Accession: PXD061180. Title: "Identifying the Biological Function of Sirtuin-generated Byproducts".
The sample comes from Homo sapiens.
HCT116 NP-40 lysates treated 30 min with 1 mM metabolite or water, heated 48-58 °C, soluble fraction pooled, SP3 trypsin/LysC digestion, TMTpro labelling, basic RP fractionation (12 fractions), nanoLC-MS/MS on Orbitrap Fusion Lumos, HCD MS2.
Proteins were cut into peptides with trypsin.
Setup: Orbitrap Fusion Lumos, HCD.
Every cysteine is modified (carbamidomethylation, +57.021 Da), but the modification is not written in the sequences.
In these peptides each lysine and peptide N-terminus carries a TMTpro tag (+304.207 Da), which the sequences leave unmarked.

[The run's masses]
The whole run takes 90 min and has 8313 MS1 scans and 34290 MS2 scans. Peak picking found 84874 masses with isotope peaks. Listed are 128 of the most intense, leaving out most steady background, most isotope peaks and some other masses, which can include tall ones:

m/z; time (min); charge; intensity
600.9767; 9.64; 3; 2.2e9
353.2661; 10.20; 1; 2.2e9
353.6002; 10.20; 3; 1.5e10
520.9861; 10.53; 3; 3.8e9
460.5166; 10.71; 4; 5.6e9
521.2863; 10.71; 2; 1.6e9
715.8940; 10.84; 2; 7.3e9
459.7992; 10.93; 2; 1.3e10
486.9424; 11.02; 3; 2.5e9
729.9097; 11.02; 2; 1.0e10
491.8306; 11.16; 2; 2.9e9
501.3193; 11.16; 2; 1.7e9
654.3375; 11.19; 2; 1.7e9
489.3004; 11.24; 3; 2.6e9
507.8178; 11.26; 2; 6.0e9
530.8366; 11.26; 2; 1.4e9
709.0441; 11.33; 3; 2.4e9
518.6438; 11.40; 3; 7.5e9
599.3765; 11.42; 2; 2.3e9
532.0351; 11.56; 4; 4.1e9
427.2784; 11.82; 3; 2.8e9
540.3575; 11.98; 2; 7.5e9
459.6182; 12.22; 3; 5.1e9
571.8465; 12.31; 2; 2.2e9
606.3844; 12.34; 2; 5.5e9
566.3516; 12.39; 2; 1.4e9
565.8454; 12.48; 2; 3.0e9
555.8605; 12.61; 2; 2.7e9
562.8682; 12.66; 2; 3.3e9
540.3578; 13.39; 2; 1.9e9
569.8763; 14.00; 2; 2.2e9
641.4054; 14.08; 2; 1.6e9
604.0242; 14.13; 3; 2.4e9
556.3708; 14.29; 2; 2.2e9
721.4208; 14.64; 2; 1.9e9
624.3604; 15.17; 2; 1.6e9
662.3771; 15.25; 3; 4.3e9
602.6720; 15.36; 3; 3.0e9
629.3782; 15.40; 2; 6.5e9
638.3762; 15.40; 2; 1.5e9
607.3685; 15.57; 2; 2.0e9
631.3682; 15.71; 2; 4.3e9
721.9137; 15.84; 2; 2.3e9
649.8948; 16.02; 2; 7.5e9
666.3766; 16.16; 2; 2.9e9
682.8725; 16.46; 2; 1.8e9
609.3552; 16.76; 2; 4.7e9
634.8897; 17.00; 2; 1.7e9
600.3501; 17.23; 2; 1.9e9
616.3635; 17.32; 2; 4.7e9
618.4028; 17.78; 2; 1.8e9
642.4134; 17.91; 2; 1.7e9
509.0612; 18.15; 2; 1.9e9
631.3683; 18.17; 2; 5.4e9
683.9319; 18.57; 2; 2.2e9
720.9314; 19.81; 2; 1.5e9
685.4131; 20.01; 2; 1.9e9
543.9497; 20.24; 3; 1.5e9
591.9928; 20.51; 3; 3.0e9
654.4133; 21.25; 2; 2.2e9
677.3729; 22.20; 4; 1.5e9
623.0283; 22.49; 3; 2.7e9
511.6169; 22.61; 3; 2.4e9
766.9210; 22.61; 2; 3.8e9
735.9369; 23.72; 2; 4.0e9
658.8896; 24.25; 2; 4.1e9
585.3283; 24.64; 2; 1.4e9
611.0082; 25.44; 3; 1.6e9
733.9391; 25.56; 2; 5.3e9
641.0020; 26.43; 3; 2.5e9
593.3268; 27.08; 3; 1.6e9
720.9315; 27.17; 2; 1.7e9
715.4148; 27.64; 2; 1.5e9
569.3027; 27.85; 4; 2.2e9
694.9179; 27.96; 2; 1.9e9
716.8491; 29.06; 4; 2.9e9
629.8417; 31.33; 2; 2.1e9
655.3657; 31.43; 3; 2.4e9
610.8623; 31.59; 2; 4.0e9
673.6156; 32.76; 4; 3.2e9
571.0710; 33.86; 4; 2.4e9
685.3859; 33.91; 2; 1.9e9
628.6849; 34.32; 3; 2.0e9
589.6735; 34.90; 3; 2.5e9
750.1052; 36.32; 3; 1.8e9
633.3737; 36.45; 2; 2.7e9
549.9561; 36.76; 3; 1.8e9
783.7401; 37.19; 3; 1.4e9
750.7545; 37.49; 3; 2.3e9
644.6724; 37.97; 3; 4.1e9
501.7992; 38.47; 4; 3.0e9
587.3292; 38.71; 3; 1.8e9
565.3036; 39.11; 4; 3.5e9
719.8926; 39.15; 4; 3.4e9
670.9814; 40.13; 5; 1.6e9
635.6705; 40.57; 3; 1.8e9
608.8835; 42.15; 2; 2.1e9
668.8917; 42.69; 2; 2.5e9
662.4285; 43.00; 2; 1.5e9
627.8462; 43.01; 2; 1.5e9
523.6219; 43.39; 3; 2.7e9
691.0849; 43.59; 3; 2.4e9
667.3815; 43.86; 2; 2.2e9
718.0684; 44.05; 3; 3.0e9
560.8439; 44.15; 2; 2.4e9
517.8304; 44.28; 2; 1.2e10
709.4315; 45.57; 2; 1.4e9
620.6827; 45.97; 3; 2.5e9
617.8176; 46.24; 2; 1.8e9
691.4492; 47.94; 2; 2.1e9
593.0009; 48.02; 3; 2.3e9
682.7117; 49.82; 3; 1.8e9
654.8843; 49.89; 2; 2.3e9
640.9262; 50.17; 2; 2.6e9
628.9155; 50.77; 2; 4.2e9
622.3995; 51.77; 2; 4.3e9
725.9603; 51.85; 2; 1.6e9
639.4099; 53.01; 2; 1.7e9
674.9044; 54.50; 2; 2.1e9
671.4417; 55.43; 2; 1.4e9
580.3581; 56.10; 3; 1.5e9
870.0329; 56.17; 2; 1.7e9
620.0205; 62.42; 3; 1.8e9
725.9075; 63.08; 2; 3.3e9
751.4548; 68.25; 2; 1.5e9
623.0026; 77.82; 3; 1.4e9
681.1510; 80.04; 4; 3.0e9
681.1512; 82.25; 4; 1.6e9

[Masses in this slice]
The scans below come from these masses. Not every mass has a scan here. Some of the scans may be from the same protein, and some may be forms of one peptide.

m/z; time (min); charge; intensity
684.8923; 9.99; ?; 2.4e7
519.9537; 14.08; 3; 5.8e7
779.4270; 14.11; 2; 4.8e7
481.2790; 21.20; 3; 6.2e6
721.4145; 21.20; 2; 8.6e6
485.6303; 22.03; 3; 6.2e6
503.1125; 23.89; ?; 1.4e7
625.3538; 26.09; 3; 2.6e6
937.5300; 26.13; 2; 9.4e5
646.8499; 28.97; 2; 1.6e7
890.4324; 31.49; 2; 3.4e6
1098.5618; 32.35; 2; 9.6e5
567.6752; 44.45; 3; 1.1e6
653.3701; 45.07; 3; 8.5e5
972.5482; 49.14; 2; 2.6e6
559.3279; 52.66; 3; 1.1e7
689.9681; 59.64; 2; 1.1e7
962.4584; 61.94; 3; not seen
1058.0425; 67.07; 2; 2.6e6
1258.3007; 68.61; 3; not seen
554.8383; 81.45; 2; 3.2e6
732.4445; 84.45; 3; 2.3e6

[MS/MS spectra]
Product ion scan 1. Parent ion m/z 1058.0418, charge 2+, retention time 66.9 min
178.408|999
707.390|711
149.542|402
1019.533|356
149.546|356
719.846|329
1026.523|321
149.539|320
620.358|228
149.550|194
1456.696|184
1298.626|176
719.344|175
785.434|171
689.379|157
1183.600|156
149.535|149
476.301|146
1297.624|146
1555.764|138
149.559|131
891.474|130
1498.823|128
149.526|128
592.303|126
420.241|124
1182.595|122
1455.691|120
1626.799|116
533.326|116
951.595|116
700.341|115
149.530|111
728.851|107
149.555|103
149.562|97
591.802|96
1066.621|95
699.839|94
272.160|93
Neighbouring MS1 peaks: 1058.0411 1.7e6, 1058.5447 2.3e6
Peptide matches:
* DLSSPSQYDTGVALTGLS, probability 99%
Protein: AP-3 complex subunit delta-1 (AP3D1, O14617)
Peak assignments:
ion	m/z
b1+	420.241
b2+	533.326
b3+	620.358
b4+	707.390
b6+	891.474
b7+	1019.533
b8+	1182.595
b9+	1297.624
b11+	1455.691
b4-H2O+	689.379
internal LTG	272.160
b8+ isotope	1183.600
b9+ isotope	1298.626
b11+ isotope	1456.696

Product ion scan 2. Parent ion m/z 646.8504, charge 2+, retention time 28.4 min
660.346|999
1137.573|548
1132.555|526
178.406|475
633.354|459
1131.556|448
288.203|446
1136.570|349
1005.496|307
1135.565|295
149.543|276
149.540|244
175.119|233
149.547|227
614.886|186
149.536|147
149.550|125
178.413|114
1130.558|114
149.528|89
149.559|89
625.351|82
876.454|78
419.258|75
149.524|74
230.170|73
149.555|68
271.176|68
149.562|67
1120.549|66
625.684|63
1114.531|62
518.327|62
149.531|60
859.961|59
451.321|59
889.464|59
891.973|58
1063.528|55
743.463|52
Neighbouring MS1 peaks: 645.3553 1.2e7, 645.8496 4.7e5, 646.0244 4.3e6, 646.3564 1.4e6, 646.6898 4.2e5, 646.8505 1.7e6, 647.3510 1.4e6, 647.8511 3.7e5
Peptide matches:
* NVDWGEIR, probability 99%
Protein: N-acetylgalactosaminyltransferase 7 (GALNT7, Q86SF2)
Peak assignments:
ion	m/z
y1+	175.119
y2+	288.203
y5+	660.346
b1+	419.258
b2+	518.327
b3+	633.354
b5+	876.454
b6+	1005.496
y2-NH3+	271.176

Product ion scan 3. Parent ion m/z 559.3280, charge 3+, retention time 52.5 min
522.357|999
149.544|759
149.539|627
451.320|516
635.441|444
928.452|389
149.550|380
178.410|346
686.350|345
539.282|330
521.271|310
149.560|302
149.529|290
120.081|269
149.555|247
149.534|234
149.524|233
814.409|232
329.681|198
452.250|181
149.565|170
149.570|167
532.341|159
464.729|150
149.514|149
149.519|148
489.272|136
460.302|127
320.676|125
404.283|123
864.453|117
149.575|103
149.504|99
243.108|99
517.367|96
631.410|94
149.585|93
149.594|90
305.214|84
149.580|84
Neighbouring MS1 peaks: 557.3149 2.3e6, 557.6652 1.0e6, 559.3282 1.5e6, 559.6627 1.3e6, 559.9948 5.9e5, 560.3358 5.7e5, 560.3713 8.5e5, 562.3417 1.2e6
Peptide matches:
* M[Oxidation]SFQNLLAK, probability 99%
Protein: AP-3 complex subunit delta-1 (AP3D1, O14617)
Peak assignments:
ion	m/z
y1+	451.320
y2+	522.357
y3+	635.441
b1+	452.250
b2+	539.282
b3+	686.350
b4+	814.409
b5+	928.452
b2-H2O+	521.271
b5-CH4SO+	864.453
imm F	120.081
cleaved tag	305.214

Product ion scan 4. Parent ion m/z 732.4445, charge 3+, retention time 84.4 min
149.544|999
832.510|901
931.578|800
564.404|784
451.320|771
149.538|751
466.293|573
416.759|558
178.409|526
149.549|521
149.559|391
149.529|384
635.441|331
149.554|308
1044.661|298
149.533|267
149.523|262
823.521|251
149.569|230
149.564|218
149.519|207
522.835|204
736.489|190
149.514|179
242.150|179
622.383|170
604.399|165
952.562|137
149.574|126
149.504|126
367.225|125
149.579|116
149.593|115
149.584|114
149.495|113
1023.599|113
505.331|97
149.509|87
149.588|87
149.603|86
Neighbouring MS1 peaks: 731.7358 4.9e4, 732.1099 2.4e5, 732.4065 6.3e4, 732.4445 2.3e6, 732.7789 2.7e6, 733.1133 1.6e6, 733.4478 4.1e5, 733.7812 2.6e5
Peptide matches:
* SLVEVVLQAESTALK, probability 99%
Protein: DIS3-like exonuclease 2 (DIS3L2, Q8IYB7)
Peak assignments:
ion	m/z
y1+	451.320
y2+	564.404
y3+	635.441
y4+	736.489
y5+	823.521
y6+	952.562
y7+	1023.599
b2+	505.331
b3+	604.399
b5+	832.510
b6+	931.578
b7+	1044.661

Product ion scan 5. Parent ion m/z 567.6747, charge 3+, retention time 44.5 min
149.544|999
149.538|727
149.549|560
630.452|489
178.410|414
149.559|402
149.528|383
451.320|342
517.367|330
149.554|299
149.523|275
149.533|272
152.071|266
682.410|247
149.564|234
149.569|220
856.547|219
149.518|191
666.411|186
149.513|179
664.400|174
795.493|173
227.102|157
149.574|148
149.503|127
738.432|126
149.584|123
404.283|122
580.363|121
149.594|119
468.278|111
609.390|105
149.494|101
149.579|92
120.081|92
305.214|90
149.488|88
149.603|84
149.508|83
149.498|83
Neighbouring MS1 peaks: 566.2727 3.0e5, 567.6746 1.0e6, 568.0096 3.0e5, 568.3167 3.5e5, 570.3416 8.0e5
Peptide matches:
* YITLPAGTEK, probability 90%
Protein: Rho GTPase-activating protein 4 (ARHGAP4, P98171)
Peak assignments:
ion	m/z
y1+	451.320
y2+	580.363
y4+	738.432
b1+	468.278
b3+	682.410
b4+	795.493
b3-H2O+	664.400
cleaved tag	305.214

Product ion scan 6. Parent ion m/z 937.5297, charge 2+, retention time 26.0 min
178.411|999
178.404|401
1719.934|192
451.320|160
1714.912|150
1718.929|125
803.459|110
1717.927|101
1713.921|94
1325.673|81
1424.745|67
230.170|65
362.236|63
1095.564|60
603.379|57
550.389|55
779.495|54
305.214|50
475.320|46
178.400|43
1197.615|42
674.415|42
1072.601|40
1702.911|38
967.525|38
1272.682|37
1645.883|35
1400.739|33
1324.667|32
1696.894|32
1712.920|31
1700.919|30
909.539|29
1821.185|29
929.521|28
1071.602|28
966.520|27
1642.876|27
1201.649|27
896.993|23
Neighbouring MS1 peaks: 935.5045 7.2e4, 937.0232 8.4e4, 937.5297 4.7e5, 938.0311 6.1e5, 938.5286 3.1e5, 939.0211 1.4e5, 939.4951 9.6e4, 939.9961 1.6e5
Peptide matches:
* GLQAEYETQVK, probability 99%
Protein: Rho GTPase-activating protein 4 (ARHGAP4, P98171)
Peak assignments:
ion	m/z
y1+	451.320
y2+	550.389
y4+	779.495
y6+	1071.602
b1+	362.236
b2+	475.320
b3+	603.379
b4+	674.415
b5+	803.459
b6+	966.520
b7+	1095.564
b9+	1324.667
cleaved tag	305.214

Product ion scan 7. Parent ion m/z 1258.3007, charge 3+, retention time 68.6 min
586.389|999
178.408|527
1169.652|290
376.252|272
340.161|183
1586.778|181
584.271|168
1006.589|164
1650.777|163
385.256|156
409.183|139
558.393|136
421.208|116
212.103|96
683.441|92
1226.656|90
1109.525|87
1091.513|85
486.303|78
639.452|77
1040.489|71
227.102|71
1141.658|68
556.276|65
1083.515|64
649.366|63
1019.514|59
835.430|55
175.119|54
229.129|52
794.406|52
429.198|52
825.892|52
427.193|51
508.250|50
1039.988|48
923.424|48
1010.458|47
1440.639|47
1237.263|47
Peptide matches:
* APLPPPEYPNQSVPETTPLNQDTM[Oxidation]GEYTPLR, probability 90%
Protein: Dystroglycan 1 (DAG1, Q14118)
Peak assignments:
ion	m/z
y1+	175.119
y3+	385.256
y4+	486.303
y5+	649.366
y7+	835.430
y9+	1083.515
y12+	1440.639
y14+	1650.777
y14++	825.892
y18++	1039.988
b1+	376.252
b3+	586.389
b4+	683.441
b7+	1006.589
b8+	1169.652
y9-CH4SO+	1019.514
y14-CH4SO+	1586.778
a3+	558.393
a8+	1141.658
internal PN	212.103
internal PE	227.102
internal PNQ	340.161
internal PPPE	421.208
internal PNQS	427.193
internal PETT	429.198
internal PPPEY	584.271
y18++ isotope	1040.489

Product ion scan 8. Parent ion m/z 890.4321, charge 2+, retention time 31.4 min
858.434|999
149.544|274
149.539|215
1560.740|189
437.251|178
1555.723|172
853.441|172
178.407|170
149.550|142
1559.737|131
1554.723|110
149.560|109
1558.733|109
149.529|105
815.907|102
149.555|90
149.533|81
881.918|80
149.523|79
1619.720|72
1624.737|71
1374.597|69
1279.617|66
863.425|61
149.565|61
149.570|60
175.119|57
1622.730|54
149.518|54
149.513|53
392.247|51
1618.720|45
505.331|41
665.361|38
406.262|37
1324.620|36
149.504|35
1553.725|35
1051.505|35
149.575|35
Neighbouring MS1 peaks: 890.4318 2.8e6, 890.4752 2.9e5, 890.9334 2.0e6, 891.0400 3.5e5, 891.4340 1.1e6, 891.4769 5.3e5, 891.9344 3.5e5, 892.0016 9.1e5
Peptide matches:
* SLCM[Oxidation]DTSLDVYR, probability 90%
Protein: Dehydrogenase/reductase SDR family member 7 (DHRS7, Q9Y394)
Peak assignments:
ion	m/z
y1+	175.119
y3+	437.251
y7+	853.441
b1+	392.247
b2+	505.331
b3+	665.361
y9-CH4SO+	1051.505
y11-CH4SO+	1324.620
b5-CH4SO+	863.425
b9-CH4SO+	1279.617
parent-CH4SO++	858.434
parent-NH3++	881.918

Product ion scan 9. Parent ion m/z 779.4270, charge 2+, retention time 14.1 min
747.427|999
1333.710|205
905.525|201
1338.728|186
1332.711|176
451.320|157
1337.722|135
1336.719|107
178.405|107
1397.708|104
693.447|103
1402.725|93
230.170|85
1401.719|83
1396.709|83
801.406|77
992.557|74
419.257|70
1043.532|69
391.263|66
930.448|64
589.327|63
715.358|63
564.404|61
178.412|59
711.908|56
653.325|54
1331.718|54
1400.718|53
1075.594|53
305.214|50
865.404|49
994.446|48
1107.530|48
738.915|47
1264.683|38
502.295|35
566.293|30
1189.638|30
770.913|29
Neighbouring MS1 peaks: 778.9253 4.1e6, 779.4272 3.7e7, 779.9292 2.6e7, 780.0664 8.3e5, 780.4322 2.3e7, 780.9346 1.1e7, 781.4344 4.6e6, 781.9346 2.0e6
Peptide matches:
* NM[Oxidation]SPDEIK, probability 99%
Protein: SAP30-binding protein (SAP30BP, Q9UHR5)
Peak assignments:
ion	m/z
y1+	451.320
y2+	564.404
y3+	693.447
y5+	905.525
y6+	992.557
b1+	419.257
b2+	566.293
b3+	653.325
b5+	865.404
b6+	994.446
b7+	1107.530
y7-CH4SO+	1075.594
b2-CH4SO+	502.295
b3-CH4SO+	589.327
b5-CH4SO+	801.406
b6-CH4SO+	930.448
b7-CH4SO+	1043.532
a1+	391.263
parent-CH4SO++	747.427
parent-NH3++	770.913
cleaved tag	305.214

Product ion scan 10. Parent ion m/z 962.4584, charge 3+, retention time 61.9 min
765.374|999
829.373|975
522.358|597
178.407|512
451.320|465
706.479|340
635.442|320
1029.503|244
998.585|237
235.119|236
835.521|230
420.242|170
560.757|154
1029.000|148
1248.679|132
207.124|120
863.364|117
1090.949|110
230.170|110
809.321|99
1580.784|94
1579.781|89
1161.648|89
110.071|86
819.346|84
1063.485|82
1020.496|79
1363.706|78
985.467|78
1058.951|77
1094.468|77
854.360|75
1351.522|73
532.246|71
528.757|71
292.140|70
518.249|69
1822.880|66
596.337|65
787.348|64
Peptide matches:
* DM[Oxidation]FDPHGWSEDSYYEALAK, probability 99%
Protein: SAP30-binding protein (SAP30BP, Q9UHR5)
Peak assignments:
ion	m/z
y1+	451.320
y2+	522.358
y3+	635.442
y4+	706.479
y5+	835.521
y6+	998.585
y7+	1161.648
y8+	1248.679
y9+	1363.706
y11+	1579.781
y13+	1822.880
y15++	1029.000
b1+	420.242
b4+	829.373
b6+	1063.485
b6++	532.246
b7++	560.757
b11++	819.346
y15-NH3++	1020.496
b4-CH4SO+	765.374
internal PH-CO	207.124
internal PH	235.119
internal PHG	292.140
imm H	110.071
y15++ isotope	1029.503
y11+ isotope	1580.784

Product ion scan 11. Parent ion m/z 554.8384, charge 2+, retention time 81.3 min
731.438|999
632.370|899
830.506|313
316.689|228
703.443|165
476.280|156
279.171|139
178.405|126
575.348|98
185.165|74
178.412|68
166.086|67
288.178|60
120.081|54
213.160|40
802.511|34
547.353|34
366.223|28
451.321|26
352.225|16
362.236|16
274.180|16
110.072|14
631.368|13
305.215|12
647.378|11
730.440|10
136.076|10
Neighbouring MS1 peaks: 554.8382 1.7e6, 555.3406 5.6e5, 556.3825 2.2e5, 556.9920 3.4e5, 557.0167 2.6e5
Peptide matches:
* GNVGVVLF, probability 99%
Protein: Deoxyuridine 5'-triphosphate nucleotidohydrolase, mitochondrial (DUT, P33316)
Peak assignments:
ion	m/z
y1+	166.086
y2+	279.171
b1+	362.236
b2+	476.280
b3+	575.348
b4+	632.370
b5+	731.438
b6+	830.506
a3+	547.353
a5+	703.443
a6+	802.511
internal VL-CO	185.165
internal VL	213.160
imm F	120.081
cleaved tag	305.215

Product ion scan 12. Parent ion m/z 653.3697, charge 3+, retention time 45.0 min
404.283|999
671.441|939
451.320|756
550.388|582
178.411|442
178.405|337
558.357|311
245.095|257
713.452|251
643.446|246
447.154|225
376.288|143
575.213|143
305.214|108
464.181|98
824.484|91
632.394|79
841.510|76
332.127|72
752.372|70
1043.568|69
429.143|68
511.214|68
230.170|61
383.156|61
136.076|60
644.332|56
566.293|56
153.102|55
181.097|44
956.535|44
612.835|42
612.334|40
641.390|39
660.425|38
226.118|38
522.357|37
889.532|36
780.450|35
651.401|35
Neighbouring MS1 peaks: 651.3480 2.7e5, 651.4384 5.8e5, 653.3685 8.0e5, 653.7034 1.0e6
Peptide matches:
* VPGLPM[Oxidation]SDQYVK, probability 99%
Protein: AP-3 complex subunit delta-1 (AP3D1, O14617)
Peak assignments:
ion	m/z
y1+	451.320
y2+	550.388
y3+	713.452
y4+	841.510
y5+	956.535
y6+	1043.568
y8++	644.332
b1+	404.283
b3+	558.357
b4+	671.441
y4-NH3+	824.484
y8-CH4SO++	612.334
a1+	376.288
a4+	643.446
internal PM[Oxidation]	245.095
internal PM[Oxidation]S	332.127
internal PM[Oxidation]SD	447.154
internal PM[Oxidation]SDQ	575.213
imm Y	136.076
cleaved tag	305.214
y8-CH4SO++ isotope	612.835

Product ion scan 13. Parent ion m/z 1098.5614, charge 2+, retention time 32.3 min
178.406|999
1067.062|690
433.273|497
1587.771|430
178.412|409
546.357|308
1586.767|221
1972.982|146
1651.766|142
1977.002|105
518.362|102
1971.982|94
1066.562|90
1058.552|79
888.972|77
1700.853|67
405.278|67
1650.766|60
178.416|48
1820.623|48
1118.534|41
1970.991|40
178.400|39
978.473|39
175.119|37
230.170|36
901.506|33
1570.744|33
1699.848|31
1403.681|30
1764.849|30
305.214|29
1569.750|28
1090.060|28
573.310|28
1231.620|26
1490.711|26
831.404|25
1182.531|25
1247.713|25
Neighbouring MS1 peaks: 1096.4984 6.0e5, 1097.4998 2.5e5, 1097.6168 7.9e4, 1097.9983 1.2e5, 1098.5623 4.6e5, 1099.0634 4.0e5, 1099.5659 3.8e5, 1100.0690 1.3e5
Peptide matches:
* QIPSGNLGM[Oxidation]FGNSGAAQAR, probability 90%
Protein: Trinucleotide repeat-containing gene 6C protein (TNRC6C, Q9HCJ0)
Peak assignments:
ion	m/z
y1+	175.119
y6+	573.310
y9+	831.404
y10+	978.473
y12+	1182.531
y17+	1650.766
b1+	433.273
b2+	546.357
b6+	901.506
y12-CH4SO+	1118.534
y13-CH4SO+	1231.620
y17-CH4SO+	1586.767
y18-CH4SO+	1699.848
a1+	405.278
a2+	518.362
parent-CH4SO++	1066.562
cleaved tag	305.214

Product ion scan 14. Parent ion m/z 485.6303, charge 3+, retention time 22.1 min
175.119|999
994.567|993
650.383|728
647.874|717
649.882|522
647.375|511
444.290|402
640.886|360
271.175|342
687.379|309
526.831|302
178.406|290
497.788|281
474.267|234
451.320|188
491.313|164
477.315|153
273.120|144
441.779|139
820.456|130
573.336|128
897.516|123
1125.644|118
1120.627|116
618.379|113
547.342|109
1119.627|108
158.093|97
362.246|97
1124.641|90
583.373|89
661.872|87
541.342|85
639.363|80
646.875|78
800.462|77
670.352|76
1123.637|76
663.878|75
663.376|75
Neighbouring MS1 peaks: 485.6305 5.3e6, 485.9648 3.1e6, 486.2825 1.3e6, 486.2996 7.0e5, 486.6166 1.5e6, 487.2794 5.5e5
Peptide matches:
* RPPINVAIDR, probability 99%
Protein: Ribonuclease P protein subunit p30 (RPP30, P78346)
Peak assignments:
ion	m/z
y1+	175.119
y4+	474.267
y5+	573.336
y6+	687.379
y7+	800.462
y8+	897.516
y9+	994.567
y9++	497.788
b5++	441.779
b6++	491.313
b7++	526.831
b8++	583.373
b9++	640.886
y1-NH3+	158.093
y2-NH3+	273.120
y6-NH3+	670.352
b2-NH3+	541.342
b2-NH3++	271.175

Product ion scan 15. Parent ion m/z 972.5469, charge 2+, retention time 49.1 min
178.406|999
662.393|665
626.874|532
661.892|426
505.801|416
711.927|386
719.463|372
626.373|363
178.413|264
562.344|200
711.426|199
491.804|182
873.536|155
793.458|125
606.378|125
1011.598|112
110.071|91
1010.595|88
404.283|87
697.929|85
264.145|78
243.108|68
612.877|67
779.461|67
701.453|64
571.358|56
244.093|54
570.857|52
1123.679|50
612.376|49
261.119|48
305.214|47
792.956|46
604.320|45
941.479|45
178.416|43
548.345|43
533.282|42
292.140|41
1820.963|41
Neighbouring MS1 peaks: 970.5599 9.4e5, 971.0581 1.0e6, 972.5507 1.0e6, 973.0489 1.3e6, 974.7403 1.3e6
Peptide matches:
* VTTLPGHIQAVYVQN, probability 99%
Protein: AP-3 complex subunit delta-1 (AP3D1, O14617)
Peak assignments:
ion	m/z
y2+	261.119
b1+	404.283
b3+	606.378
b4+	719.463
b6+	873.536
b7+	1010.595
b7++	505.801
b8+	1123.679
b8++	562.344
b9++	626.373
b10++	661.892
b11++	711.426
b12++	792.956
y2-H2O+	243.108
y2-NH3+	244.093
b4-H2O+	701.453
internal PGH	292.140
internal PGHIQ	533.282
internal PGHIQA	604.320
imm H	110.071
cleaved tag	305.214
b9++ isotope	626.874
b10++ isotope	662.393

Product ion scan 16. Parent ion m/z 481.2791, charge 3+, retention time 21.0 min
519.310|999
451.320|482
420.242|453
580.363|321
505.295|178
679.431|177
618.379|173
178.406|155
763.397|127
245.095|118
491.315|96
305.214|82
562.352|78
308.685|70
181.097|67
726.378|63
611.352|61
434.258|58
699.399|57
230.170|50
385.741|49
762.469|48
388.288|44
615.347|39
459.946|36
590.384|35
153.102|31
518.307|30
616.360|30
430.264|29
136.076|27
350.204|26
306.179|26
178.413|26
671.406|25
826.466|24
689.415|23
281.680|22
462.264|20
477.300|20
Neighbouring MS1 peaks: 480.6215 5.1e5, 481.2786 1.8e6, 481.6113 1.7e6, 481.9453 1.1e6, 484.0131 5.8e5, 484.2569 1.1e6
Peptide matches:
* DVPM[Oxidation]VEK, probability 99%
Protein: AP-3 complex subunit delta-1 (AP3D1, O14617)
Peak assignments:
ion	m/z
y1+	451.320
y2+	580.363
y3+	679.431
y4+	826.466
y5++	462.264
b1+	420.242
b2+	519.310
b3+	616.360
b4+	763.397
y2-H2O+	562.352
y2-H2O++	281.680
y4-CH4SO+	762.469
y5-CH4SO++	430.264
b4-CH4SO+	699.399
a2+	491.315
parent-CH4SO+++	459.946
internal PM[Oxidation]	245.095
cleaved tag	305.214

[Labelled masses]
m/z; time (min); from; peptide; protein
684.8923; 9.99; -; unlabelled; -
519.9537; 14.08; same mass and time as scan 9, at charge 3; NM[Oxidation]SPDEIK; SAP30BP
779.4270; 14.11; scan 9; NM[Oxidation]SPDEIK; SAP30BP
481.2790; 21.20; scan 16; DVPM[Oxidation]VEK; AP3D1
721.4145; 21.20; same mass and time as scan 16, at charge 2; DVPM[Oxidation]VEK; AP3D1
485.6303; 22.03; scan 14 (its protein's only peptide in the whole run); RPPINVAIDR; RPP30 (rests on one peptide)
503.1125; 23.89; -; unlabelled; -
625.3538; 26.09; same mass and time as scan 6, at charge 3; GLQAEYETQVK; ARHGAP4
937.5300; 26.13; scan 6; GLQAEYETQVK; ARHGAP4
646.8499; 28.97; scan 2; NVDWGEIR; GALNT7
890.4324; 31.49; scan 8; SLCM[Oxidation]DTSLDVYR; DHRS7
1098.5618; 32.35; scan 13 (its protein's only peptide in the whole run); QIPSGNLGM[Oxidation]FGNSGAAQAR; TNRC6C (rests on one peptide)
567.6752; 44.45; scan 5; YITLPAGTEK; ARHGAP4
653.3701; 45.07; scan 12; VPGLPM[Oxidation]SDQYVK; AP3D1
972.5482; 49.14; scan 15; VTTLPGHIQAVYVQN; AP3D1
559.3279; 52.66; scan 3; M[Oxidation]SFQNLLAK; AP3D1
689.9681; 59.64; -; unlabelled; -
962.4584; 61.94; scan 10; DM[Oxidation]FDPHGWSEDSYYEALAK; SAP30BP
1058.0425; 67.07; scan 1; DLSSPSQYDTGVALTGLS; AP3D1
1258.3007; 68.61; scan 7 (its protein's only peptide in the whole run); APLPPPEYPNQSVPETTPLNQDTM[Oxidation]GEYTPLR; DAG1 (rests on one peptide)
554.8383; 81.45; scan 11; GNVGVVLF; DUT
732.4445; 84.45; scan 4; SLVEVVLQAESTALK; DIS3L2

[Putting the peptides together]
- Scans 1, 3, 12, 15 and 16: 5 peptides of AP-3 complex subunit delta-1 (AP3D1, O14617). These scans cover residues 119-136, 511-525, 715-726, 833-839 and 1079-1087 of its 1153 residues.
- Scans 5 and 6: 2 peptides of Rho GTPase-activating protein 4 (ARHGAP4, P98171). These scans cover residues 12-22 and 799-808 of its 946 residues.
- Scans 9 and 10: 2 peptides of SAP30-binding protein (SAP30BP, Q9UHR5). These scans cover residues 111-118 and 184-202 of its 308 residues.